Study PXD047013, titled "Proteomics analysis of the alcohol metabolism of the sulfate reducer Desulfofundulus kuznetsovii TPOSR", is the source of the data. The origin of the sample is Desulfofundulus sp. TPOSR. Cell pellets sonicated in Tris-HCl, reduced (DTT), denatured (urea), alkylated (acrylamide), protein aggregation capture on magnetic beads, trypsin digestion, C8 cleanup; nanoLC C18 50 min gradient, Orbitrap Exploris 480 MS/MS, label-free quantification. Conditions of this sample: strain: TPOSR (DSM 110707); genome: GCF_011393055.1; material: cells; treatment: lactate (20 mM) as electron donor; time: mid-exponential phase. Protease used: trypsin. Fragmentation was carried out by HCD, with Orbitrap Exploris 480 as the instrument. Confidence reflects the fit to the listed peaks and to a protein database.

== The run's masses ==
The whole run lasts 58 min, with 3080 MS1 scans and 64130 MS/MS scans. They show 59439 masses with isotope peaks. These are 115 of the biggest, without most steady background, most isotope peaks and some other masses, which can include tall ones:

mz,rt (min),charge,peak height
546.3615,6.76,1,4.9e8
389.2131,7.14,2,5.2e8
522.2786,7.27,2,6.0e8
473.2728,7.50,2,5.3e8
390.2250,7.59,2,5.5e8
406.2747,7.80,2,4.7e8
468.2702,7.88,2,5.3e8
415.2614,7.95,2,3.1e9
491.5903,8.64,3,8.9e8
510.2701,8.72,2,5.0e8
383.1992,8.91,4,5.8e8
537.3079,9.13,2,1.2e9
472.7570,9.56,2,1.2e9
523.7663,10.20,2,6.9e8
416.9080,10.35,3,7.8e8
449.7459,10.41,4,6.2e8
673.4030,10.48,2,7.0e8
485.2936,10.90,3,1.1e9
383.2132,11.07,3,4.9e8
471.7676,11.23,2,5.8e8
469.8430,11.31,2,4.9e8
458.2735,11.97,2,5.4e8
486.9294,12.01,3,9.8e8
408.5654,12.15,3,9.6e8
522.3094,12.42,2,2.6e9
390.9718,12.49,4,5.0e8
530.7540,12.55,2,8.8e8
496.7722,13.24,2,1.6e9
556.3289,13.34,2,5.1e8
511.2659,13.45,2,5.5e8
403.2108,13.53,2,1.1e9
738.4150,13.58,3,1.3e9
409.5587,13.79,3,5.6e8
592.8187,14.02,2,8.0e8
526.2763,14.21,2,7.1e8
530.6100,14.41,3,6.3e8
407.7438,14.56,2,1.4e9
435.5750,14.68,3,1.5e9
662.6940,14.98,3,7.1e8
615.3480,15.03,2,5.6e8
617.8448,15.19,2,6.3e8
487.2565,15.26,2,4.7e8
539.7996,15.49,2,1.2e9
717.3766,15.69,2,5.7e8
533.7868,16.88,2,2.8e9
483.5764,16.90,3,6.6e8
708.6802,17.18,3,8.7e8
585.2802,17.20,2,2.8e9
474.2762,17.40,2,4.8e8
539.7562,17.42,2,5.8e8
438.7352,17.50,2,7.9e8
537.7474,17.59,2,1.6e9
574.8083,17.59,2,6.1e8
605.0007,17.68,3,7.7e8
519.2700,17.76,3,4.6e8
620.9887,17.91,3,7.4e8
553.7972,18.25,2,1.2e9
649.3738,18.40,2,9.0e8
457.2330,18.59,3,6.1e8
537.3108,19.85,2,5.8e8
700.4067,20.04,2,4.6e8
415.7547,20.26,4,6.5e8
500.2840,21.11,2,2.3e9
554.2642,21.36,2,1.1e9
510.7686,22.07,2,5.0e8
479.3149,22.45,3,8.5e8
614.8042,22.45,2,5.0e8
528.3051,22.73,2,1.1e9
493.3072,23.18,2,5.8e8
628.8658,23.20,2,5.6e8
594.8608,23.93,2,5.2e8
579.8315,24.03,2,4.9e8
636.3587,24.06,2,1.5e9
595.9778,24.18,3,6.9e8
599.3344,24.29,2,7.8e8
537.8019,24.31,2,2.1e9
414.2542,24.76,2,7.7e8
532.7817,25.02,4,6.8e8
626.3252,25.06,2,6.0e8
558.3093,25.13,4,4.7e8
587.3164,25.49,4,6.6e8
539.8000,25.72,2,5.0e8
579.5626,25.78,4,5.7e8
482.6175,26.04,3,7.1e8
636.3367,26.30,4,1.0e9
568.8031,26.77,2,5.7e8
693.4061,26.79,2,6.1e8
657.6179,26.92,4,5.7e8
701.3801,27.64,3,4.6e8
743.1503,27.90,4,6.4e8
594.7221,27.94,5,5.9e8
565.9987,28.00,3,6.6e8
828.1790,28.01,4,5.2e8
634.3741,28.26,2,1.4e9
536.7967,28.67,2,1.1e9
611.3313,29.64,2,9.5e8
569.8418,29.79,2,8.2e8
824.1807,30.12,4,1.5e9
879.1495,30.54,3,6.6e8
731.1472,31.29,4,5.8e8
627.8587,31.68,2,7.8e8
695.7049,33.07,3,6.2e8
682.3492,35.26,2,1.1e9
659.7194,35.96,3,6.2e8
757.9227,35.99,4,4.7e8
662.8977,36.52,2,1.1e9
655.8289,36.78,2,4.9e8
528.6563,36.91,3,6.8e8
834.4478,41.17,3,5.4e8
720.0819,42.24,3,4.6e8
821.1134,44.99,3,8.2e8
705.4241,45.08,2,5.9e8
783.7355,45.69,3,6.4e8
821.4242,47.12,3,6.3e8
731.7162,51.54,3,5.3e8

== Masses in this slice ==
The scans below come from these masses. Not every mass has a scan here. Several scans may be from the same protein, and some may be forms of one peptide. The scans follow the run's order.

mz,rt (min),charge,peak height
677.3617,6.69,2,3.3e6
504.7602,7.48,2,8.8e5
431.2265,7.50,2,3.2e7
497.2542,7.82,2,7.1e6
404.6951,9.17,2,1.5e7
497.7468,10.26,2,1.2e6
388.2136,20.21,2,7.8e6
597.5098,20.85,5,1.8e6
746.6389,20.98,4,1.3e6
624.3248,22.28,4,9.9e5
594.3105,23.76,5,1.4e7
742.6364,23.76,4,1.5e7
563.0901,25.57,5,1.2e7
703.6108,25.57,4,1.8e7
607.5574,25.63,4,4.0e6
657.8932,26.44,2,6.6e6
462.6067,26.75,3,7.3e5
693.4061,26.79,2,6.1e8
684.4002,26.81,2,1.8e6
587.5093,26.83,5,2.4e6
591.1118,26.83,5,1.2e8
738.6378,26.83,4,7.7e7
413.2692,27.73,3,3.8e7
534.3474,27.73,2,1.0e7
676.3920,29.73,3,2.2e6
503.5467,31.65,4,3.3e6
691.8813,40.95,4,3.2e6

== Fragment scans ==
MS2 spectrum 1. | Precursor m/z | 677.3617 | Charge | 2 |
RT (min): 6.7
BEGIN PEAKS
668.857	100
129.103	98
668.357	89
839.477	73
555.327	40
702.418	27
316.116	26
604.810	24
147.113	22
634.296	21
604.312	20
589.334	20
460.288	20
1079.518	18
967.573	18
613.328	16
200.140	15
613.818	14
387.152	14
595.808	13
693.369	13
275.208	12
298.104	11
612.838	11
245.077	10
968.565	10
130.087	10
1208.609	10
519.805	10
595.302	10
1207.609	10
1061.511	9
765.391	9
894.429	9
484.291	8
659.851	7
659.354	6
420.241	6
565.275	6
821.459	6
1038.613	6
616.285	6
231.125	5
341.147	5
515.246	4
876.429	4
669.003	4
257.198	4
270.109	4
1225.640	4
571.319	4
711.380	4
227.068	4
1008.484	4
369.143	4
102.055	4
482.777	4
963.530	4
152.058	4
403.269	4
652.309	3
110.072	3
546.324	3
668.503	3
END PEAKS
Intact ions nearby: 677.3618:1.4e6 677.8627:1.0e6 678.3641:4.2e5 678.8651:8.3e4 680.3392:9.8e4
Interpretation: EDAAKHLEGGAKK
Reliability: 99%
What each peak is: 668.857 [prec-NH3^2], 129.103 [y1-H2O], 668.357 [prec-H2O^2], 839.477 [y8], 555.327 [y11^2], 702.418 [y7], 316.116 [b3], 604.810 [b12^2 13C], 147.113 [y1], 634.296 [b6-H2O], 604.312 [b12^2], 589.334 [y6], 460.288 [y5], 1079.518 [b11], 967.573 [y9], 200.140 [int(AK)], 387.152 [b4], 595.808 [b12-H2O^2 13C], 275.208 [y2], 298.104 [b3-H2O], 612.838 [y12^2], 245.077 [b2], 130.087 [y1-NH3], 1208.609 [b12 13C], 519.805 [y10^2], 595.302 [b12-H2O^2], 1207.609 [b12], 1061.511 [b11-H2O], 765.391 [b7], 894.429 [b8], 484.291 [y9^2], 420.241 [y8^2], 821.459 [y8-H2O], 1038.613 [y10], 515.246 [b5], 876.429 [b8-H2O], 257.198 [y2-H2O], 571.319 [y6-H2O], 227.068 [b2-H2O], 1008.484 [b10], 369.143 [b4-H2O], 102.055 [a1], 403.269 [y4], 652.309 [b6], 110.072 [imm. H], 546.324 [y11-H2O^2]

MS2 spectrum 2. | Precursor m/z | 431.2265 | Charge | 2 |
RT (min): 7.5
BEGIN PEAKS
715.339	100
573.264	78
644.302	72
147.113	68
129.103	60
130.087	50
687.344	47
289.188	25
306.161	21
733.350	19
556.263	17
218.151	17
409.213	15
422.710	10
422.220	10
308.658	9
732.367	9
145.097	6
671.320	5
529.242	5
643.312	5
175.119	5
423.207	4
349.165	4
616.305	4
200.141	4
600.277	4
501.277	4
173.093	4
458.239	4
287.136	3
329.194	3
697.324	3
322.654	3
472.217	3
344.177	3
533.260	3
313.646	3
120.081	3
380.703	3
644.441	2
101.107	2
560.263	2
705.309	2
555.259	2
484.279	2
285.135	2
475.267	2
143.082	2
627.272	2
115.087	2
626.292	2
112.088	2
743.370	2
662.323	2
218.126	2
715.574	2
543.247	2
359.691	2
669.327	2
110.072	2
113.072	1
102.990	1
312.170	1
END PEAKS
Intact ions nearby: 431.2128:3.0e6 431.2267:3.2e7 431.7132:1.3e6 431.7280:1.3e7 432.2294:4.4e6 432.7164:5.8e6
Interpretation: TAREDAAK
Reliability: 99%
What each peak is: 715.339 [b7], 573.264 [b5], 644.302 [b6], 147.113 [y1], 129.103 [y1-H2O], 130.087 [y1-NH3], 687.344 [a7], 289.188 [y3], 218.151 [y2], 422.710 [prec-NH3^2], 422.220 [prec-H2O^2], 145.097 [a2], 349.165 [b7-H2O^2], 616.305 [a6], 200.141 [y2-H2O], 173.093 [b2], 458.239 [b4], 287.136 [b5^2], 329.194 [b3], 697.324 [b7-H2O], 322.654 [b6^2], 472.217 [int(ARED)], 533.260 [y5], 313.646 [b6-H2O^2], 380.703 [y7^2], 101.107 [imm. K], 555.259 [b5-H2O], 143.082 [int(AA)], 627.272 [b6-NH3], 115.087 [int(AA-CO)], 626.292 [b6-H2O], 112.088 [imm. R-NH3], 743.370 [y7-NH3], 312.170 [b3-NH3]

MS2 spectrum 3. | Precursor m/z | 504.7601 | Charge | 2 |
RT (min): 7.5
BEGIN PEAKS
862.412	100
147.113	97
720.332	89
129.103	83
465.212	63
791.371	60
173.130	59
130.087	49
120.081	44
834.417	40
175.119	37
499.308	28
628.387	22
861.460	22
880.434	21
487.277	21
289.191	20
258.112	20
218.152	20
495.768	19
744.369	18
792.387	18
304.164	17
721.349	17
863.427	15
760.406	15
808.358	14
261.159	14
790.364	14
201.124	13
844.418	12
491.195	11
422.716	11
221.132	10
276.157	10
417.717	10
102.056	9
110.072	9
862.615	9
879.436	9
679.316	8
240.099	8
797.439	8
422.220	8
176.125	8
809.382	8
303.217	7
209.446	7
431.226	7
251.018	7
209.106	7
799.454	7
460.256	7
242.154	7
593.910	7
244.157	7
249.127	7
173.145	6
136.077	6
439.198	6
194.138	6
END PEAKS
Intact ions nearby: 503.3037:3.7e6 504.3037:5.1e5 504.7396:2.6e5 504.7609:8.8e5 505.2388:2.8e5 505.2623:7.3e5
Relative to scan 2, this peptide measures about 147.07 Da heavier. The two peak together, so the shorter may have broken off the longer in the ion source. Shared peaks include scan 2's y1, y2 and y3. Shifted by that mass: scan 2's b5 to 720.332 (b6 here), b6 to 791.371 (b7 here), b7 to 862.412 (b8 here).
Interpretation: FTAREDAAK
Reliability: 95%
What each peak is: 862.412 [b8], 147.113 [y1], 720.332 [b6], 129.103 [y1-H2O], 791.371 [b7], 130.087 [y1-NH3], 120.081 [imm. F], 834.417 [a8], 861.460 [y8], 289.191 [y3], 258.112 [int(DAA)], 218.152 [y2], 495.768 [prec-H2O^2], 760.406 [y7], 201.124 [y2-NH3], 844.418 [y8-NH3], 422.716 [y8-NH3^2], 221.132 [a2], 102.056 [imm. E], 422.220 [y8-H2O^2], 431.226 [y8^2], 249.127 [b2]

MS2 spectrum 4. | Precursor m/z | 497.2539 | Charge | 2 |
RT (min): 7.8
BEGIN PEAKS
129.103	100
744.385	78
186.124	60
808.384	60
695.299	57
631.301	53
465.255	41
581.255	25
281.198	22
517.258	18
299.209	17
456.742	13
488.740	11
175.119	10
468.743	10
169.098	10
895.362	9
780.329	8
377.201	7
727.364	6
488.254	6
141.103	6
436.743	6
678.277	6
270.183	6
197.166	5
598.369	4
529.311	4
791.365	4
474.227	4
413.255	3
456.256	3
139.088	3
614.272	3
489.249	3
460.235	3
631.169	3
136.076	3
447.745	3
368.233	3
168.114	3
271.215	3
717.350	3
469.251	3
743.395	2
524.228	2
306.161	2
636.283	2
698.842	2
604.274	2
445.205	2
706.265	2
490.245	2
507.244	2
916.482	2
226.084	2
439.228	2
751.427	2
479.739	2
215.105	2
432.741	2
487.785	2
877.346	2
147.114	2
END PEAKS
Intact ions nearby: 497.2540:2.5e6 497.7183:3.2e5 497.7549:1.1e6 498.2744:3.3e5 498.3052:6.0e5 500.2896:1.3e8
Interpretation: GKLNGM(ox)AMR
Reliability: 98%
What each peak is: 744.385 [y7-CH4SO], 186.124 [b2], 808.384 [y7], 695.299 [y6], 631.301 [y6-CH4SO], 465.255 [prec-CH4SO^2], 581.255 [y5], 281.198 [b3-H2O], 517.258 [y5-CH4SO], 299.209 [b3], 488.740 [prec-NH3^2], 175.119 [y1], 468.743 [y8^2], 169.098 [b2-NH3], 377.201 [y3], 488.254 [prec-H2O^2], 436.743 [y8-CH4SO^2], 678.277 [y6-NH3], 413.255 [b4], 460.235 [y4-CH4SO], 168.114 [b2-H2O], 271.215 [a3], 524.228 [y4], 306.161 [y2]

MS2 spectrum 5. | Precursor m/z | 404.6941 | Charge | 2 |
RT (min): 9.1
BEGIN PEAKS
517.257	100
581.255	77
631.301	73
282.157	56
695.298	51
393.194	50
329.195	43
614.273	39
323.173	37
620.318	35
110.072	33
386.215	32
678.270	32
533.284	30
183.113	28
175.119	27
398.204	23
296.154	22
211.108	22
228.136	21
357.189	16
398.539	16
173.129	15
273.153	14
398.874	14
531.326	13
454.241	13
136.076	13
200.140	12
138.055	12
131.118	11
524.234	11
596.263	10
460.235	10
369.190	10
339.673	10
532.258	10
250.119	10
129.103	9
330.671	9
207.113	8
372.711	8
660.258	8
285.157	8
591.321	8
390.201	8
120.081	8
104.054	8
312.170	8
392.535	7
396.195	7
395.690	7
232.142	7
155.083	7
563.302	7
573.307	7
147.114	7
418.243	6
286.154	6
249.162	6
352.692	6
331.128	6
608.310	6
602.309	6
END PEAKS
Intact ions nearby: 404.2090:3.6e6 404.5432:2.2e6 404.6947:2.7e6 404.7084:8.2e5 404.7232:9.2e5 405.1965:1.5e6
Relative to scan 4, the neutral mass is about 185.12 Da lighter. Recurring here: that scan's y1, y4, y5 and y6. Shifted by that mass: that scan's b4 to 228.136 (b2 here).
Interpretation: LNGMAM(ox)R
Reliability: 98%
What each peak is: 517.257 [y5-CH4SO], 581.255 [y5], 631.301 [y6-CH4SO], 695.298 [y6], 393.194 [y3], 329.195 [y3-CH4SO], 678.270 [y6-NH3], 175.119 [y1], 211.108 [b2-NH3], 228.136 [b2], 200.140 [a2], 524.234 [y4], 460.235 [y4-CH4SO], 285.157 [b3], 104.054 [imm. M], 396.195 [prec-H2O^2 13C], 395.690 [prec-H2O^2]

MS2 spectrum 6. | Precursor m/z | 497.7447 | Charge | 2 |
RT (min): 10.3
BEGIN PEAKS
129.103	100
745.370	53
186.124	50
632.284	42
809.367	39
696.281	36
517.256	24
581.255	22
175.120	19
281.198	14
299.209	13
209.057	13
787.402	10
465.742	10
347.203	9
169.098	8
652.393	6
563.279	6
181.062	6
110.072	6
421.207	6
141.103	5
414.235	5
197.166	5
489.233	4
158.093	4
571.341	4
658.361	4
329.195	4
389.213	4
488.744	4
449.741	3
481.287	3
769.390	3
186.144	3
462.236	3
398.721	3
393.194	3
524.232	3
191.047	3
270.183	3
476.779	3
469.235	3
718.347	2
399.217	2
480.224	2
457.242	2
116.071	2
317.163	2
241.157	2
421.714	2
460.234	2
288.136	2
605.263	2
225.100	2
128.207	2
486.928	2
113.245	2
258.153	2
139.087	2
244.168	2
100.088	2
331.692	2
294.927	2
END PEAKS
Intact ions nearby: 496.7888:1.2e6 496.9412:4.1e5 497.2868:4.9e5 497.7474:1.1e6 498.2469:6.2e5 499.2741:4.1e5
Relative to scan 4, the neutral mass is about 0.98 Da heavier. The peaks in common include that scan's b2, b3, y1, y4 and y5. Moved by the same mass, divided by the ion's charge: scan 4's b4 to 414.235, y6 to 696.281, y7 to 809.367, y8^2 to 469.235.
Interpretation: GKLN(deam)GMAM(ox)R
Reliability: 85%
Runners-up: GKLN(deam)GM(ox)AMR (confidence 10%)
These differ only in where the modification sits.
What each peak is (first sequence): 745.370 [y7-CH4SO], 186.124 [b2], 632.284 [y6-CH4SO], 809.367 [y7], 696.281 [y6], 517.256 [y5-CH4SO], 581.255 [y5], 175.120 [y1], 281.198 [b3-H2O], 299.209 [b3], 169.098 [b2-NH3], 414.235 [b4], 489.233 [prec-NH3^2], 158.093 [y1-NH3], 329.195 [y3-CH4SO], 488.744 [prec-H2O^2], 393.194 [y3], 524.232 [y4], 469.235 [y8^2], 460.234 [y4-CH4SO]

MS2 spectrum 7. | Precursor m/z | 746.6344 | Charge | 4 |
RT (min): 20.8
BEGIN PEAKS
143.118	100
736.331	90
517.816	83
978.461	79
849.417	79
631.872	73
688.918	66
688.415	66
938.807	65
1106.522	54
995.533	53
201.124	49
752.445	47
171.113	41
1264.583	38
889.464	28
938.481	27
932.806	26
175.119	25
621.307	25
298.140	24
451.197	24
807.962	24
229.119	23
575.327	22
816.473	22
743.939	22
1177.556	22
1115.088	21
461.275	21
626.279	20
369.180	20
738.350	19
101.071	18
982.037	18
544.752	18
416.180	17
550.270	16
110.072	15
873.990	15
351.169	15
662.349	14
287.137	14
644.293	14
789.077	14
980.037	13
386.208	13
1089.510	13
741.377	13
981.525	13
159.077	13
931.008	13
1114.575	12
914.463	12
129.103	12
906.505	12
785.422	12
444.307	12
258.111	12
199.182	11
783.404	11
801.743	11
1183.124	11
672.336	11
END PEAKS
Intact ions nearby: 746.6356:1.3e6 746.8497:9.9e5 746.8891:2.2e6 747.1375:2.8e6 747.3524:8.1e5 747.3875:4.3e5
Interpretation: GLM(ox)TTVH(ox)SYTNDQQILDLPHKDLRR
Reliability: 60%
What each peak is: 143.118 [a2], 517.816 [y8^2], 631.872 [y10^2], 688.918 [y11^2 13C], 688.415 [y11^2], 752.445 [y12^2], 171.113 [b2], 889.464 [y22^3], 938.481 [y23^3], 175.119 [y1], 807.962 [y13-NH3^2], 575.327 [y9^2], 816.473 [y13^2], 743.939 [y12-NH3^2], 461.275 [y7^2], 101.071 [imm. Q], 110.072 [imm. H], 873.990 [y14^2], 789.077 [y19^3], 981.525 [y16^2], 931.008 [y15^2], 444.307 [y3]

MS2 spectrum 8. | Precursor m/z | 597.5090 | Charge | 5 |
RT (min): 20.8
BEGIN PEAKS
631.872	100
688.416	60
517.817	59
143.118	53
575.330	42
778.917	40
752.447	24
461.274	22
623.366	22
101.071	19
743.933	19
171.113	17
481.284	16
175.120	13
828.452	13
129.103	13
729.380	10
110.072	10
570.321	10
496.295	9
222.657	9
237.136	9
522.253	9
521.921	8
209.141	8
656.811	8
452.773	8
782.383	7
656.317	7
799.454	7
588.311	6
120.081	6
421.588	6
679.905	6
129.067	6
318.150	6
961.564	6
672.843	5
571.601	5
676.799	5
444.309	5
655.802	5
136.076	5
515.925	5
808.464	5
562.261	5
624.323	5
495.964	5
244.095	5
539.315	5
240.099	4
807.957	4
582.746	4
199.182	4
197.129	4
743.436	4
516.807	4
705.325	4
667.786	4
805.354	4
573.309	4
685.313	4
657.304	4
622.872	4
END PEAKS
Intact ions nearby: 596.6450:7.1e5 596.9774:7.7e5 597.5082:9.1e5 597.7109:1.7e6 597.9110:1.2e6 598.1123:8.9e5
Interpretation: GLM(ox)TTVH(ox)SYTNDQQILDLPHKDLRR
Reliability: 65%
What each peak is: 631.872 [y10^2], 688.416 [y11^2], 517.817 [y8^2], 143.118 [a2], 575.330 [y9^2], 752.447 [y12^2], 461.274 [y7^2], 623.366 [y10-NH3^2], 101.071 [imm. Q], 743.933 [y12-NH3^2], 171.113 [b2], 175.120 [y1], 110.072 [imm. H], 222.657 [y3^2], 421.588 [y10^3], 679.905 [y11-NH3^2], 318.150 [b3], 676.799 [b12^2], 444.309 [y3], 136.076 [imm. Y], 808.464 [y13-NH3^2 13C], 562.261 [b10^2], 244.095 [int(DQ)], 807.957 [y13-NH3^2], 743.436 [y12-H2O^2], 667.786 [b12-H2O^2], 622.872 [y10-H2O^2]

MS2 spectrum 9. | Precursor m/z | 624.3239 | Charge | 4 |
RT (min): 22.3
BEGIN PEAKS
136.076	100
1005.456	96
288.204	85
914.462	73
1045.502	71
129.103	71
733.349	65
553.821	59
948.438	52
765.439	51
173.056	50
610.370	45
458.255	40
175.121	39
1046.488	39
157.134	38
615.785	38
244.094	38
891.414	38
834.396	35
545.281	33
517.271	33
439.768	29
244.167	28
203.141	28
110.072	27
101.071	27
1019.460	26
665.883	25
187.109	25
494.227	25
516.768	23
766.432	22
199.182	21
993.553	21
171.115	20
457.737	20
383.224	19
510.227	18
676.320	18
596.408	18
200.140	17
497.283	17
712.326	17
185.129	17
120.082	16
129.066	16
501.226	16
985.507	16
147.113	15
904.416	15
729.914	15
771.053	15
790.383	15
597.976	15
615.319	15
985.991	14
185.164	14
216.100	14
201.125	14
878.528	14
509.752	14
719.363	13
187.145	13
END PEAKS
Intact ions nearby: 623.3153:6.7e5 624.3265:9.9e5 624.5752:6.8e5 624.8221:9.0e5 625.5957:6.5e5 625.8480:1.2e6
Interpretation: TTVHSYTNDQQILDLPHKDLR
Reliability: 99%
What each peak is: 136.076 [imm. Y], 288.204 [y2], 553.821 [y9^2], 765.439 [y6], 610.370 [y10^2], 175.121 [y1], 439.768 [y7^2], 110.072 [imm. H], 101.071 [imm. Q], 1019.460 [b9], 665.883 [y11-NH3^2], 993.553 [y8], 383.224 [y6^2], 510.227 [b9^2], 497.283 [y8^2], 501.226 [b9-H2O^2], 904.416 [b8], 729.914 [y12-NH3^2], 790.383 [b7], 878.528 [y7]

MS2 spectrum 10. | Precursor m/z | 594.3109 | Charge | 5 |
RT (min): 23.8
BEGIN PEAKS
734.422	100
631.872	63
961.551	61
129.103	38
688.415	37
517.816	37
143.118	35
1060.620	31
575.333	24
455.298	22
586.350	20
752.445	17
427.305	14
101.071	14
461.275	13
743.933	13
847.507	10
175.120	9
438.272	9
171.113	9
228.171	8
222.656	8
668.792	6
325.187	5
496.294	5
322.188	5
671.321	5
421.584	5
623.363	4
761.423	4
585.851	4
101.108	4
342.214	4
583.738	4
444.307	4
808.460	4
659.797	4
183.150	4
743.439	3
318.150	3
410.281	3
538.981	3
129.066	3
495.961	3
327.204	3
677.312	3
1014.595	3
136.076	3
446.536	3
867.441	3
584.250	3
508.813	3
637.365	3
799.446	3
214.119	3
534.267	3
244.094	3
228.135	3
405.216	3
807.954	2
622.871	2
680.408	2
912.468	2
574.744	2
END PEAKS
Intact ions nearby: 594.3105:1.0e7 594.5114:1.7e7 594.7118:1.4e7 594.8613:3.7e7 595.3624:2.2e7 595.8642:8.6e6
Interpretation: GLM(ox)TTVHSYTNDQQILDLPHKDLRR
Reliability: 90%
What each peak is: 631.872 [y10^2], 688.415 [y11^2], 517.816 [y8^2], 143.118 [a2], 575.333 [y9^2], 752.445 [y12^2], 101.071 [imm. Q], 461.275 [y7^2], 743.933 [y12-NH3^2], 175.120 [y1], 171.113 [b2], 222.656 [y3^2], 668.792 [b12^2], 421.584 [y10^3], 623.363 [y10-NH3^2], 101.108 [imm. K], 444.307 [y3], 808.460 [y13-NH3^2 13C], 659.797 [b12-H2O^2], 743.439 [y12-H2O^2], 318.150 [b3], 136.076 [imm. Y], 508.813 [y8-H2O^2], 244.094 [int(DQ)], 807.954 [y13-NH3^2], 622.871 [y10-H2O^2]
Probably mixed in: KVNIPSYLVR [z=2] - 228.171 [b2], 342.214 [b3], 455.298 [b4], 637.365 [y5], 734.422 [y6], 847.507 [y7], 961.551 [y8], 1014.595 [b9], 1060.620 [y9]

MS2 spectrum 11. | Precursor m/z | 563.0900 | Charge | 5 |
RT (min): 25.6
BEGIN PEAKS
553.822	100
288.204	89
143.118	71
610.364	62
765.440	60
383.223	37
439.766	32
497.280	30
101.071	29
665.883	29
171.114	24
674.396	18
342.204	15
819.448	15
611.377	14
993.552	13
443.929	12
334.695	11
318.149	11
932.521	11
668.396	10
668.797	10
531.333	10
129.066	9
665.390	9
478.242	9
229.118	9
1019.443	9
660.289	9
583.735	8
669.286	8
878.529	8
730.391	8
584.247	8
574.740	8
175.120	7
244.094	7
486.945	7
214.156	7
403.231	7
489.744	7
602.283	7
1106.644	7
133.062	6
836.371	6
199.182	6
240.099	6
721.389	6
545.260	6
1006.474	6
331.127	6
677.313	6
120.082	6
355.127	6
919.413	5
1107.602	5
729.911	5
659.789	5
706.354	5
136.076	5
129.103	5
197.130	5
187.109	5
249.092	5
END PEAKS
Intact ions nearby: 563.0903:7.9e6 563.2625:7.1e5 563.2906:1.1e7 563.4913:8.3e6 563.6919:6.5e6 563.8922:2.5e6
Relative to scan 10, the neutral mass is about 156.10 Da lighter. Recurring here: scan 10's b2, b3, b12^2 and y1. Shifted by that mass, divided by the ion's charge: scan 10's y3 to 288.204 (y2 here), y7^2 to 383.223 (y6^2 here), y8^2 to 439.766 (y7^2 here), y9^2 to 497.280 (y8^2 here), y10^2 to 553.822 (y9^2 here).
Interpretation: GLM(ox)TTVHSYTNDQQILDLPHKDLR
Reliability: 99%
What each peak is: 553.822 [y9^2], 288.204 [y2], 143.118 [a2], 610.364 [y10^2], 765.440 [y6], 383.223 [y6^2], 439.766 [y7^2], 497.280 [y8^2], 101.071 [imm. Q], 665.883 [y11-NH3^2], 171.114 [b2], 674.396 [y11^2], 342.204 [int(ILD)], 993.552 [y8], 334.695 [y5^2], 318.149 [b3], 668.797 [b12^2], 531.333 [y4], 665.390 [y11-H2O^2], 478.242 [int(PHKD)], 229.118 [int(LD)], 660.289 [b12-NH3^2], 878.529 [y7], 175.120 [y1], 244.094 [int(DQ)], 403.231 [y3], 602.283 [b11-H2O^2], 1106.644 [y9], 545.260 [b10-H2O^2], 1006.474 [b9], 331.127 [int(TND)], 729.911 [y12-NH3^2], 659.789 [b12-H2O^2], 136.076 [imm. Y], 249.092 [int(M(ox)T)]

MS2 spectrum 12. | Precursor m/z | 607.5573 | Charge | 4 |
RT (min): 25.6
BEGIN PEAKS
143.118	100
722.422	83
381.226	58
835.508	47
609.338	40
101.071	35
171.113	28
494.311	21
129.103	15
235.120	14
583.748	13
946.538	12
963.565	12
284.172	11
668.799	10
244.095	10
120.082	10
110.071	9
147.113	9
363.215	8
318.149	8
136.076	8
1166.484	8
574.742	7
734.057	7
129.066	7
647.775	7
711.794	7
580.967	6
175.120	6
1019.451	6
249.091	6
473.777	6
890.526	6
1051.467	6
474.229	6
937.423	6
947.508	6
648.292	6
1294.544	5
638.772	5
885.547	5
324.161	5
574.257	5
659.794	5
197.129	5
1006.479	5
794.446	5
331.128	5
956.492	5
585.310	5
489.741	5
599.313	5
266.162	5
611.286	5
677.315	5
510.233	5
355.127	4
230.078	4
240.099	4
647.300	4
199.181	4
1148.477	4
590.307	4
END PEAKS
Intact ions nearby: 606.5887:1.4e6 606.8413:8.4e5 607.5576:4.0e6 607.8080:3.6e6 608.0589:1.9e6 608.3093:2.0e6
Relative to scan 11, the neutral mass is about 384.21 Da lighter. Shared peaks include scan 11's b2, b3, b9 and b12^2. Moved by the same mass: that scan's y6 to 381.226 (y3 here), y7 to 494.311 (y4 here), y8 to 609.338 (y5 here), y9 to 722.422 (y6 here).
Interpretation: GLM(ox)TTVHSYTNDQQILDLPHK
Reliability: 99%
What each peak is: 143.118 [a2], 722.422 [y6], 381.226 [y3], 835.508 [y7], 609.338 [y5], 101.071 [imm. Q], 171.113 [b2], 494.311 [y4], 129.103 [y1-H2O], 235.120 [int(PH)], 946.538 [y8-NH3], 963.565 [y8], 284.172 [y2], 668.799 [b12^2], 244.095 [int(DQ)], 110.071 [imm. H], 147.113 [y1], 363.215 [y3-H2O], 318.149 [b3], 136.076 [imm. Y], 249.091 [int(M(ox)T)], 473.777 [y8-NH3^2], 659.794 [b12-H2O^2], 1006.479 [b9], 331.128 [int(TND)], 266.162 [y2-H2O], 611.286 [b11^2], 230.078 [int(ND)]

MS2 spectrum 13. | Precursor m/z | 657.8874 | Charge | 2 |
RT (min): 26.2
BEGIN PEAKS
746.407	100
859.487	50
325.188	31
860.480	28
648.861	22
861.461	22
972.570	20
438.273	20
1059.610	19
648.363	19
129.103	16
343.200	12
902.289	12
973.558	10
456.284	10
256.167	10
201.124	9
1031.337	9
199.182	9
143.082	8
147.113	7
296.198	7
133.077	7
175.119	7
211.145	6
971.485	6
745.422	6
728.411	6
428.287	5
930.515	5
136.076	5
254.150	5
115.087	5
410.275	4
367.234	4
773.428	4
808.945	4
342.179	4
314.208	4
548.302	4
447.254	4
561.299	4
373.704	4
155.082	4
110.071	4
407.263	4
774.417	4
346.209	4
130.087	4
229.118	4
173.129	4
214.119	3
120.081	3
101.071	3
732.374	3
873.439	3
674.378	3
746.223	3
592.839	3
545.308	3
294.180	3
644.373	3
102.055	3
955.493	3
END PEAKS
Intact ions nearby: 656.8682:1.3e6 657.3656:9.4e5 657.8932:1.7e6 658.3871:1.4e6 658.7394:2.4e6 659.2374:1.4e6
Interpretation: AALSIIPTTTGAAK
Reliability: 99%
What each peak is: 746.407 [y8], 859.487 [y9], 325.188 [b4-H2O], 972.570 [y10], 438.273 [b5-H2O], 1059.610 [y11], 129.103 [y1-H2O], 343.200 [b4], 456.284 [b5], 256.167 [b3], 201.124 [y2-NH3], 143.082 [b2], 147.113 [y1], 296.198 [int(LSI-H2O)], 211.145 [int(IP)], 428.287 [a5], 115.087 [a2], 314.208 [int(LSI)], 548.302 [y6], 447.254 [y5], 373.704 [y8^2], 346.209 [y4], 130.087 [y1-NH3]

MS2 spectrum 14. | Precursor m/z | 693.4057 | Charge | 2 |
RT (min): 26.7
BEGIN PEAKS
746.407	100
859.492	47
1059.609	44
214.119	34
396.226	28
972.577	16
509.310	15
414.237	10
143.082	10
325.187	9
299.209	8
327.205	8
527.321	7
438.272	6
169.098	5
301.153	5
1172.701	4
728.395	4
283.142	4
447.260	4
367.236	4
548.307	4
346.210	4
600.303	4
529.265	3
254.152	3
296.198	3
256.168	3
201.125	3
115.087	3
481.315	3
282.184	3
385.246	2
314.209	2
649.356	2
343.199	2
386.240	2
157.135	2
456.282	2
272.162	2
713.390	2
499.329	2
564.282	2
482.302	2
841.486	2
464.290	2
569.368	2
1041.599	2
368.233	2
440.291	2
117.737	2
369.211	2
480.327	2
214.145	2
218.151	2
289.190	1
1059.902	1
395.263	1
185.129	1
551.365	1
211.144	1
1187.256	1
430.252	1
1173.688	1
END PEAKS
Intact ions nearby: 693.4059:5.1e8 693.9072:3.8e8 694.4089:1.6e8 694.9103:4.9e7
Against scan 13, this peptide measures about 71.04 Da heavier. Recurring here: scan 13's b2, y4, y5, y6, y8, y9, y10 and y11. Moved by the same mass: scan 13's b3 to 327.205 (b4 here), b4 to 414.237 (b5 here), b5 to 527.321 (b6 here), y1 to 218.151 (y2 here).
Interpretation: AAALSIIPTTTGAAK
Reliability: 99%
What each peak is: 746.407 [y8], 859.492 [y9], 1059.609 [y11], 214.119 [b3], 396.226 [b5-H2O], 972.577 [y10], 509.310 [b6-H2O], 414.237 [b5], 143.082 [b2], 299.209 [a4], 327.205 [b4], 527.321 [b6], 301.153 [int(TGAA)], 1172.701 [y12], 728.395 [y8-H2O], 447.260 [y5], 548.307 [y6], 346.210 [y4], 529.265 [int(PTTTGA)], 296.198 [int(LSI-H2O)], 256.168 [int(AAL)], 201.125 [y2-NH3], 115.087 [a2], 385.246 [int(ALSI)], 314.209 [int(LSI)], 649.356 [y7], 343.199 [int(AALS)], 386.240 [a5], 157.135 [int(AL-CO)], 272.162 [y3-NH3], 499.329 [a6], 841.486 [y9-H2O], 1041.599 [y11-H2O], 218.151 [y2], 289.190 [y3], 185.129 [int(AL)], 211.144 [int(IP)], 430.252 [y9^2]

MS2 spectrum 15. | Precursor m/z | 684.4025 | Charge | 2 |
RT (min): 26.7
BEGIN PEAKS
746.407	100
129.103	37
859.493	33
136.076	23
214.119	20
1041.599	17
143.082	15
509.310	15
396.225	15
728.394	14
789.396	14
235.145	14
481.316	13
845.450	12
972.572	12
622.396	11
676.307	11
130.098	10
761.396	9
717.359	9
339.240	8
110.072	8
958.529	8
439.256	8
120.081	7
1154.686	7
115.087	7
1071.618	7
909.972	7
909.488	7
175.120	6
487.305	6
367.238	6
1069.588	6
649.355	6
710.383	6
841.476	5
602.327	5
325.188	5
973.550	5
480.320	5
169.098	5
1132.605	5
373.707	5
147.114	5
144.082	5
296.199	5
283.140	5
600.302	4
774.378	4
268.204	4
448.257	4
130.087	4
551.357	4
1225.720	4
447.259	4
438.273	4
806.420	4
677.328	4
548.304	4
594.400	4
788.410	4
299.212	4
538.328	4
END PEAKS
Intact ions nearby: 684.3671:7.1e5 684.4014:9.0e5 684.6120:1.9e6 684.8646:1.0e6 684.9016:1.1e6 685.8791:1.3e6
Compared with scan 14, the neutral mass is about 18.01 Da lighter. Recurring here: scan 14's b2, b3, y5, y6, y7, y8, y9 and y10. Shifted by that mass: that scan's b5 to 396.225, b6 to 509.310, y11 to 1041.599, y12 to 1154.686.
Interpretation: AAALS(-h2o)IIPTTTGAAK
Reliability: 90%
What each peak is: 746.407 [y8], 129.103 [y1-H2O], 859.493 [y9], 214.119 [b3], 1041.599 [y11], 143.082 [b2], 509.310 [b6], 396.225 [b5], 728.394 [y8-H2O], 481.316 [a6], 972.572 [y10], 622.396 [b7], 1154.686 [y12], 115.087 [a2], 367.238 [int(ALS(-h2o)I)], 649.355 [y7], 841.476 [y9-H2O], 325.188 [int(AALS(-h2o))], 373.707 [y8^2], 147.114 [y1], 296.199 [int(LS(-h2o)I)], 130.087 [y1-NH3], 1225.720 [y13], 447.259 [y5], 548.304 [y6], 594.400 [a7]

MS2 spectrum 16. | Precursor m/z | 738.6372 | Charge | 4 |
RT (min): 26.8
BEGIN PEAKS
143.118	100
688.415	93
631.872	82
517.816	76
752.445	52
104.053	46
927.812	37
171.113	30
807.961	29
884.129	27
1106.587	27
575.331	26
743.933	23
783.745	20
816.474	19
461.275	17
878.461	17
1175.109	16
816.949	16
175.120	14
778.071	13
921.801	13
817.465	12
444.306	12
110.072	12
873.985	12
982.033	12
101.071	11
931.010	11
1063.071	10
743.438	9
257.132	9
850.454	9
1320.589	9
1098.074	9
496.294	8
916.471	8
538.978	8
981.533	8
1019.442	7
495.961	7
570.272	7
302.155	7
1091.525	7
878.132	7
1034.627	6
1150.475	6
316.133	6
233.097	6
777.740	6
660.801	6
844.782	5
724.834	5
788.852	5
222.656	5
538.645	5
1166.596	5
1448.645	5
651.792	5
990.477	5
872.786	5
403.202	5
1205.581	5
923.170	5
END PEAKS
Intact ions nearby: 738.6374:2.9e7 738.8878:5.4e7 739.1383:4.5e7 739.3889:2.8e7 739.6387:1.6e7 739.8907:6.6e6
Compared with scan 10, the neutral mass is about 16.00 Da lighter. Recurring here: scan 10's y3, y3^2, y7^2, y8^2, y9^2, y10^2, y11^2 and y12^2. Shifted by that mass, divided by the ion's charge: scan 10's b3 to 302.155, b12^2 to 660.801.
Interpretation: GLMTTVHSYTNDQQILDLPHKDLRR
Reliability: 99%
What each peak is: 143.118 [a2], 688.415 [y11^2], 631.872 [y10^2], 517.816 [y8^2], 752.445 [y12^2], 104.053 [imm. M], 927.812 [y23^3], 171.113 [b2], 807.961 [y13-NH3^2], 884.129 [y22^3], 1106.587 [y18^2], 575.331 [y9^2], 743.933 [y12-NH3^2], 783.745 [y19^3], 816.474 [y13^2], 461.275 [y7^2], 1175.109 [y19^2], 175.120 [y1], 444.306 [y3], 110.072 [imm. H], 873.985 [y14^2], 982.033 [y16^2 13C], 101.071 [imm. Q], 931.010 [y15^2], 1063.071 [y17^2], 743.438 [y12-H2O^2], 850.454 [y21^3], 1320.589 [b12], 1098.074 [y18-NH3^2], 981.533 [y16^2], 302.155 [b3], 1091.525 [b10], 1034.627 [y8], 233.097 [int(MT)], 660.801 [b12^2], 724.834 [b13^2], 788.852 [b14^2], 222.656 [y3^2], 1166.596 [y19-NH3^2], 1448.645 [b13], 651.792 [b12-H2O^2], 990.477 [b9], 403.202 [b4]

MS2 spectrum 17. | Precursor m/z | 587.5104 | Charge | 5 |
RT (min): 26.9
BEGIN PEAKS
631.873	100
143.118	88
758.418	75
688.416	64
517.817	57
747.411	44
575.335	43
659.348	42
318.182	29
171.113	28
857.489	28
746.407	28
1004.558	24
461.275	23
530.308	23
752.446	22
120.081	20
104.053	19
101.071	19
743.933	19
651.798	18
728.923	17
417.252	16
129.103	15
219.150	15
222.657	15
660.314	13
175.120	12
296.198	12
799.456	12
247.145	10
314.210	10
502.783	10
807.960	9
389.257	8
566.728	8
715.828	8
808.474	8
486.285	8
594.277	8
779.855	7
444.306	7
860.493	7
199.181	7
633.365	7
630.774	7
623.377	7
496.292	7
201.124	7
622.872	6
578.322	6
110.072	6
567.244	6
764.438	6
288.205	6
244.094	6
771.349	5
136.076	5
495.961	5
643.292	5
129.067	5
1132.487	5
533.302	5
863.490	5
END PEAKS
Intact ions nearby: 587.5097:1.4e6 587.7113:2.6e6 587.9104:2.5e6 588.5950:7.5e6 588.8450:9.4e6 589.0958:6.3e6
Interpretation: GLMT(-h2o)TVHSYTNDQQILDLPHKDLRR
Reliability: 10%
Runners-up: GLMTT(-h2o)VHSYTNDQQILDLPHKDLRR (confidence 10%); GLMTTVHSYT(-h2o)NDQQILDLPHKDLRR (confidence 10%); GLMTTVHS(-h2o)YTNDQQILDLPHKDLRR (confidence 5%)
These differ only in where the modification sits.
What each peak is (first sequence): 631.873 [y10^2], 143.118 [a2], 688.416 [y11^2], 517.817 [y8^2], 575.335 [y9^2], 171.113 [b2], 461.275 [y7^2], 752.446 [y12^2], 104.053 [imm. M], 101.071 [imm. Q], 743.933 [y12-NH3^2], 651.798 [b12^2], 222.657 [y3^2], 175.120 [y1], 807.960 [y13-NH3^2], 715.828 [b13^2], 594.277 [b11^2], 779.855 [b14^2], 444.306 [y3], 623.377 [y10-H2O^2 13C], 201.124 [int(TV)], 622.872 [y10-H2O^2], 110.072 [imm. H], 244.094 [int(DQ)], 771.349 [b14-NH3^2], 136.076 [imm. Y]

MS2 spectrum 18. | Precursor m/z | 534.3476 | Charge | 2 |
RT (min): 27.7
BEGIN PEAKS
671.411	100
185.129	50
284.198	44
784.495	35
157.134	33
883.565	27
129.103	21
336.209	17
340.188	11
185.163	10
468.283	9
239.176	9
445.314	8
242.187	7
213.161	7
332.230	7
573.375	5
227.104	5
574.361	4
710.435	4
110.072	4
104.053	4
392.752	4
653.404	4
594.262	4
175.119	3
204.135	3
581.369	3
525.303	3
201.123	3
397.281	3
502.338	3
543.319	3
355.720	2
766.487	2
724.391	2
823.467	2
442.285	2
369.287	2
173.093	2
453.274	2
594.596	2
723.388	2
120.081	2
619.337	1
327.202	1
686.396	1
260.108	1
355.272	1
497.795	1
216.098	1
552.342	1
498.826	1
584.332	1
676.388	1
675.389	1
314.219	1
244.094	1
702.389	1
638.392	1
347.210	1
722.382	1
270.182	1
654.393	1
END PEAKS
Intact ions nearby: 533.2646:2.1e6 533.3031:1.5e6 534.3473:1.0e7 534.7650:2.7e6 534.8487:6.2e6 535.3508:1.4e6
Interpretation: ALVLPELKGK
Reliability: 99%
What each peak is: 671.411 [y6], 185.129 [b2], 284.198 [b3], 784.495 [y7], 157.134 [a2], 883.565 [y8], 129.103 [y1-H2O], 336.209 [y6^2], 340.188 [int(LPE)], 468.283 [int(PELK)], 445.314 [y4], 242.187 [int(LK)], 213.161 [int(LV)], 332.230 [y3], 227.104 [int(PE)], 574.361 [y5], 392.752 [y7^2], 653.404 [y6-H2O], 204.135 [y2], 525.303 [int(PELKG)], 397.281 [b4], 766.487 [y7-H2O], 442.285 [y8^2], 369.287 [a4], 453.274 [int(LPEL)], 327.202 [y6-H2O^2], 498.826 [y9^2], 314.219 [y3-H2O]

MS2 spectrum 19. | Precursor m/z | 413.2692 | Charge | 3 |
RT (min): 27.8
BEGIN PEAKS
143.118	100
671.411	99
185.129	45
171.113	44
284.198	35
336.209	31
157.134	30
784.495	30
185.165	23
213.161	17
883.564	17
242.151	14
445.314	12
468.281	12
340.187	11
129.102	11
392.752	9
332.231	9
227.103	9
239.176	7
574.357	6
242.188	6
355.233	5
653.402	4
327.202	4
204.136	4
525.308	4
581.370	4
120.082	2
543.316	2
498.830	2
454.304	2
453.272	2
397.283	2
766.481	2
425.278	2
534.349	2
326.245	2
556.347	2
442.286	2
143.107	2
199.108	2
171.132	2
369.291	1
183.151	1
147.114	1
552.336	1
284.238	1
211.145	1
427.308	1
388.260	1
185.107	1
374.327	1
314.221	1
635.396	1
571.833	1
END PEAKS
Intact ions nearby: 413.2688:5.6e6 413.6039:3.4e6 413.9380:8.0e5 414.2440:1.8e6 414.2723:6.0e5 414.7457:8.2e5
Compared with scan 18, this peptide measures about 170.11 Da heavier. The two peak together, so the shorter may have broken off the longer in the ion source. Recurring here: scan 18's y5, y6, y6^2, y7, y7^2, y8, y8^2 and y9^2. Moved by the same mass: that scan's b2 to 355.233 (b4 here), b3 to 454.304 (b5 here).
Interpretation: AVALVLPELKGK
Reliability: 99%
What each peak is: 143.118 [a2], 671.411 [y6], 185.129 [int(AL)], 171.113 [b2], 284.198 [int(VAL)], 336.209 [y6^2], 157.134 [int(AL-CO)], 784.495 [y7], 185.165 [int(LV-CO)], 213.161 [int(LV)], 883.564 [y8], 242.151 [b3], 445.314 [y4], 468.281 [int(PELK)], 340.187 [int(LPE)], 129.102 [y1-H2O], 392.752 [y7^2], 332.231 [y3], 227.103 [int(PE)], 574.357 [y5], 242.188 [int(LK)], 355.233 [b4], 653.402 [y6-H2O], 327.202 [y6-H2O^2], 204.136 [y2], 525.308 [int(PELKG)], 498.830 [y9^2], 454.304 [b5], 453.272 [int(LPEL)], 397.283 [int(ALVL)], 766.481 [y7-H2O], 534.349 [y10^2], 326.245 [int(LVL)], 556.347 [y5-H2O], 442.286 [y8^2], 199.108 [int(PE-CO)], 183.151 [int(LP-CO)], 147.114 [y1], 211.145 [int(LP)], 314.221 [y3-H2O]

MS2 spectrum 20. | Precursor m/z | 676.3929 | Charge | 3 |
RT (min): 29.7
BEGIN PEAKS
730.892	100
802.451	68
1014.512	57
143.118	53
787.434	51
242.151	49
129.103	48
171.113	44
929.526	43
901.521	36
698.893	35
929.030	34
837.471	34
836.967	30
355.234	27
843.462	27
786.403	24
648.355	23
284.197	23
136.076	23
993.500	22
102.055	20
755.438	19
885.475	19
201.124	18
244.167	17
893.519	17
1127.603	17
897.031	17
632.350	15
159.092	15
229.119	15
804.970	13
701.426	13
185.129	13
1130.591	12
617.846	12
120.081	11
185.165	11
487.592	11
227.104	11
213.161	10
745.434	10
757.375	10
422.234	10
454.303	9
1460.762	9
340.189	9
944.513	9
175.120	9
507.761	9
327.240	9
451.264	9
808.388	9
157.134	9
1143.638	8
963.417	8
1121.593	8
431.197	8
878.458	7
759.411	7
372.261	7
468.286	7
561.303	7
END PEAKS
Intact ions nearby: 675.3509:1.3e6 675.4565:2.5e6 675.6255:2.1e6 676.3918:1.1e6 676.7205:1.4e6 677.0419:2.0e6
Against scan 19, the neutral mass is about 789.37 Da heavier. Shared peaks include scan 19's b2, b3, b4 and b5. Shifted by that mass, divided by the ion's charge: that scan's y2 to 993.500 (y9 here), y3 to 1121.593 (y10 here), y6 to 1460.762 (y13 here), y6^2 to 730.892 (y13^2 here), y7^2 to 787.434 (y14^2 here).
Interpretation: AVALVLPELKGKLNGM(ox)AMR
Reliability: 60%
Runners-up: AVALVLPELKGKLNGMAM(ox)R (confidence 40%)
These differ only in where the modification sits.
What each peak is (first sequence): 730.892 [y13^2], 143.118 [a2], 787.434 [y14^2], 242.151 [b3], 171.113 [b2], 929.526 [y17^2 13C], 698.893 [y13-CH4SO^2], 929.030 [y17^2], 837.471 [y15^2 13C], 836.967 [y15^2], 355.234 [b4], 284.197 [int(VAL)], 993.500 [y9], 102.055 [imm. E], 755.438 [y14-CH4SO^2], 893.519 [y16^2], 897.031 [y17-CH4SO^2], 804.970 [y15-CH4SO^2], 617.846 [y11^2], 454.303 [b5], 1460.762 [y13], 340.189 [int(LPE)], 175.120 [y1], 327.240 [a4], 808.388 [y7], 1121.593 [y10], 468.286 [int(PELK)], 561.303 [y10^2]

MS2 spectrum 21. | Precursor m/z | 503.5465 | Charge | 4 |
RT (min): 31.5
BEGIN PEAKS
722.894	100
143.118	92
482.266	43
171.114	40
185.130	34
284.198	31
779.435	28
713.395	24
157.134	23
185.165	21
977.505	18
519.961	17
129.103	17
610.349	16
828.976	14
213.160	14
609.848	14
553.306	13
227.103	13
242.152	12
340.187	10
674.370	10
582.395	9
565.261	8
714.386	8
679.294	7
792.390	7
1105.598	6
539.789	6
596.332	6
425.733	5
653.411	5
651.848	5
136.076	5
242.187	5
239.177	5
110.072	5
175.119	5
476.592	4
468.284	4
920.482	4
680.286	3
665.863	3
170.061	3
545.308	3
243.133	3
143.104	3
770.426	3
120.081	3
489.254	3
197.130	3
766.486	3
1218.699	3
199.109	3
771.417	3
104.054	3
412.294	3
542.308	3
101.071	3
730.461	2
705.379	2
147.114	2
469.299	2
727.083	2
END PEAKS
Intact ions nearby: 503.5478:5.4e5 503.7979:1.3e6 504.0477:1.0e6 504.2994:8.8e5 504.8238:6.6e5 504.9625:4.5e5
Relative to scan 19, this peptide measures about 773.37 Da heavier. The peaks in common include scan 19's b2 and b3. Moved by the same mass, divided by the ion's charge: scan 19's y1 to 920.482 (y8 here), y2 to 977.505 (y9 here), y3 to 1105.598 (y10 here), y4 to 1218.699 (y11 here), y6^2 to 722.894 (y13^2 here).
Interpretation: AVALVLPELKGKLNGMAMR
Reliability: 99%
What each peak is: 722.894 [y13^2], 143.118 [a2], 482.266 [y13^3], 171.114 [b2], 185.130 [int(AL)], 284.198 [int(VAL)], 779.435 [y14^2], 157.134 [int(AL-CO)], 185.165 [int(LV-CO)], 977.505 [y9], 519.961 [y14^3], 610.349 [y11^2 13C], 828.976 [y15^2], 213.160 [int(LV)], 609.848 [y11^2], 553.306 [y10^2], 227.103 [int(PE)], 242.152 [b3], 340.187 [int(LPE)], 674.370 [y12^2], 565.261 [y5], 714.386 [y13-NH3^2], 679.294 [y6], 792.390 [y7], 1105.598 [y10], 242.187 [int(LK)], 175.119 [y1], 468.284 [int(PELK)], 920.482 [y8], 665.863 [y12-NH3^2], 243.133 [int(EL)], 770.426 [y14-H2O^2], 489.254 [y9^2], 1218.699 [y11], 199.109 [int(PE-CO)], 104.054 [imm. M]

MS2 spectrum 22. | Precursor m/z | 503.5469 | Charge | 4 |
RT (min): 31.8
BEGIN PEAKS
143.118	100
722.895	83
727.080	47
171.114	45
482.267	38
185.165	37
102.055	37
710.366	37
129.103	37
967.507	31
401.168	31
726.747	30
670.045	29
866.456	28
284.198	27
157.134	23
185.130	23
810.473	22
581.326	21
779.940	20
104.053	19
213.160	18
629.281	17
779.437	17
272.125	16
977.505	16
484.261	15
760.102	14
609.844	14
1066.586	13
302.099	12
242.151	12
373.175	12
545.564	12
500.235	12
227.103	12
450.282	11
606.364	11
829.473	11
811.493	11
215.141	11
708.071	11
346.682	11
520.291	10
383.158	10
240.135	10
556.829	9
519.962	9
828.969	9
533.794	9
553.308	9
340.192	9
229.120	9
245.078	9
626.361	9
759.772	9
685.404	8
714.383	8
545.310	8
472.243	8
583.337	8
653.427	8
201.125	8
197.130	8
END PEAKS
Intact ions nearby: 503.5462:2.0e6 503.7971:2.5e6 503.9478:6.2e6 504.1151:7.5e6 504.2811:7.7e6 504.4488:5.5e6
The same precursor as scan 21 and at about the same time. Shared peaks include scan 21's y9, y10^2, y11^2, y13^2, y13^3, y14^2, y14^3 and y15^2.
Interpretation: AVALVLPELKGKLNGMAMR
Reliability: 90%
What each peak is: 143.118 [a2], 722.895 [y13^2], 171.114 [b2], 482.267 [y13^3], 102.055 [imm. E], 284.198 [int(VAL)], 779.940 [y14^2 13C], 104.053 [imm. M], 779.437 [y14^2], 977.505 [y9], 609.844 [y11^2], 242.151 [b3], 829.473 [y15^2 13C], 519.962 [y14^3], 828.969 [y15^2], 553.308 [y10^2], 714.383 [y13-NH3^2]

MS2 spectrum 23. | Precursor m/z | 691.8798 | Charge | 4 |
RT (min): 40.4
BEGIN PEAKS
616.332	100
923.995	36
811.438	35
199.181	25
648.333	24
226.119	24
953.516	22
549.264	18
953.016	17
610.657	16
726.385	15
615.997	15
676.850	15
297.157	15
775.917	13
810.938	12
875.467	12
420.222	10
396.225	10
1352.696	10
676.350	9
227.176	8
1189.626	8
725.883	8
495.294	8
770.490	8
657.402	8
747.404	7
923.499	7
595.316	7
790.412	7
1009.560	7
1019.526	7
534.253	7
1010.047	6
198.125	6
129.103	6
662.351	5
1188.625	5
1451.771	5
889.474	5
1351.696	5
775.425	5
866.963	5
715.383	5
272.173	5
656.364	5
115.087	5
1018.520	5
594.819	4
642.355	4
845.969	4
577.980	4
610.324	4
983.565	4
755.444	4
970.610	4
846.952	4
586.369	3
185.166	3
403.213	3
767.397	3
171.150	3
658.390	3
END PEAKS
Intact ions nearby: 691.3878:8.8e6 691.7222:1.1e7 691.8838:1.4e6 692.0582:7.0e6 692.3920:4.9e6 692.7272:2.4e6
Interpretation: VLAEKDPGKLPWGELGVDIVVESTGR
Reliability: 90%
What each peak is: 811.438 [b23^3], 648.333 [y6], 953.516 [b18^2 13C], 549.264 [y5], 953.016 [b18^2], 420.222 [y4], 747.404 [y7], 1009.560 [b19^2], 656.364 [b6], 845.969 [b16^2], 185.166 [a2]

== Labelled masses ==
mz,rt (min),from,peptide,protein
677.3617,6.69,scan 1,EDAAKHLEGGAKK,Glyceraldehyde-3-phosphate dehydrogenase (A0A1M6DLS5)
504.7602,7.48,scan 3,FTAREDAAK,Glyceraldehyde-3-phosphate dehydrogenase (A0A1M6DLS5)
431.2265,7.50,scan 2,TAREDAAK,Glyceraldehyde-3-phosphate dehydrogenase (A0A1M6DLS5)
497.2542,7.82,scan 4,GKLNGM(ox)AMR,Glyceraldehyde-3-phosphate dehydrogenase (A0A1M6DLS5)
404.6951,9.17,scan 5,LNGMAM(ox)R,Glyceraldehyde-3-phosphate dehydrogenase (A0A1M6DLS5)
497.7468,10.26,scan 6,GKLN(deam)GMAM(ox)R (site uncertain),Glyceraldehyde-3-phosphate dehydrogenase (A0A1M6DLS5)
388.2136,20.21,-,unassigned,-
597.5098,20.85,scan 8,GLM(ox)TTVH(ox)SYTNDQQILDLPHKDLRR (uncertain),"Glyceraldehyde-3-phosphate dehydrogenase (A0A1M6DLS5), if the peptide is right"
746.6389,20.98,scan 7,GLM(ox)TTVH(ox)SYTNDQQILDLPHKDLRR (uncertain),"Glyceraldehyde-3-phosphate dehydrogenase (A0A1M6DLS5), if the peptide is right"
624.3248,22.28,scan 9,TTVHSYTNDQQILDLPHKDLR,Glyceraldehyde-3-phosphate dehydrogenase (A0A1M6DLS5)
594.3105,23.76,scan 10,GLM(ox)TTVHSYTNDQQILDLPHKDLRR,Glyceraldehyde-3-phosphate dehydrogenase (A0A1M6DLS5)
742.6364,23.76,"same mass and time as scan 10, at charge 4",GLM(ox)TTVHSYTNDQQILDLPHKDLRR,Glyceraldehyde-3-phosphate dehydrogenase (A0A1M6DLS5)
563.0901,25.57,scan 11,GLM(ox)TTVHSYTNDQQILDLPHKDLR,Glyceraldehyde-3-phosphate dehydrogenase (A0A1M6DLS5)
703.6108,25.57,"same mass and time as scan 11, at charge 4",GLM(ox)TTVHSYTNDQQILDLPHKDLR,Glyceraldehyde-3-phosphate dehydrogenase (A0A1M6DLS5)
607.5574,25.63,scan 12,GLM(ox)TTVHSYTNDQQILDLPHK,Glyceraldehyde-3-phosphate dehydrogenase (A0A1M6DLS5)
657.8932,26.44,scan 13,AALSIIPTTTGAAK,Glyceraldehyde-3-phosphate dehydrogenase (A0A1M6DLS5)
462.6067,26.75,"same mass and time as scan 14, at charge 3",AAALSIIPTTTGAAK,Glyceraldehyde-3-phosphate dehydrogenase (A0A1M6DLS5)
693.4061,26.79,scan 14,AAALSIIPTTTGAAK,Glyceraldehyde-3-phosphate dehydrogenase (A0A1M6DLS5)
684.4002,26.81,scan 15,AAALS(-h2o)IIPTTTGAAK,Glyceraldehyde-3-phosphate dehydrogenase (A0A1M6DLS5)
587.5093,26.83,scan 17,GLMT(-h2o)TVHSYTNDQQILDLPHKDLRR (only a guess),"Glyceraldehyde-3-phosphate dehydrogenase (A0A1M6DLS5), if the peptide is right"
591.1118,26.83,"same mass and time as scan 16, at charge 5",GLMTTVHSYTNDQQILDLPHKDLRR,Glyceraldehyde-3-phosphate dehydrogenase (A0A1M6DLS5)
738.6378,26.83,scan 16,GLMTTVHSYTNDQQILDLPHKDLRR,Glyceraldehyde-3-phosphate dehydrogenase (A0A1M6DLS5)
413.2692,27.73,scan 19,AVALVLPELKGK,a variant or close relative of Glyceraldehyde-3-phosphate dehydrogenase (A0A1M6DLS5)
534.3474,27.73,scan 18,ALVLPELKGK,a variant or close relative of Glyceraldehyde-3-phosphate dehydrogenase (A0A1M6DLS5)
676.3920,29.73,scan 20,AVALVLPELKGKLNGM(ox)AMR (site uncertain),a variant or close relative of Glyceraldehyde-3-phosphate dehydrogenase (A0A1M6DLS5)
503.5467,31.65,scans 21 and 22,AVALVLPELKGKLNGMAMR,a variant or close relative of Glyceraldehyde-3-phosphate dehydrogenase (A0A1M6DLS5)
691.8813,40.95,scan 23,VLAEKDPGKLPWGELGVDIVVESTGR,Glyceraldehyde-3-phosphate dehydrogenase (A0A1M6DLS5)

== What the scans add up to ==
- Scans 1, 2, 3, 4, 5, 6, 9, 10, 11, 12, 13, 14, 15, 16, 18, 19, 20, 21, 22 and 23: 15 peptides of Glyceraldehyde-3-phosphate dehydrogenase (SAMN02745219_00963, A0A1M6DLS5, Desulfofundulus thermosubterraneus) or of its close relatives. Scans 7, 8 and 17 may belong here too.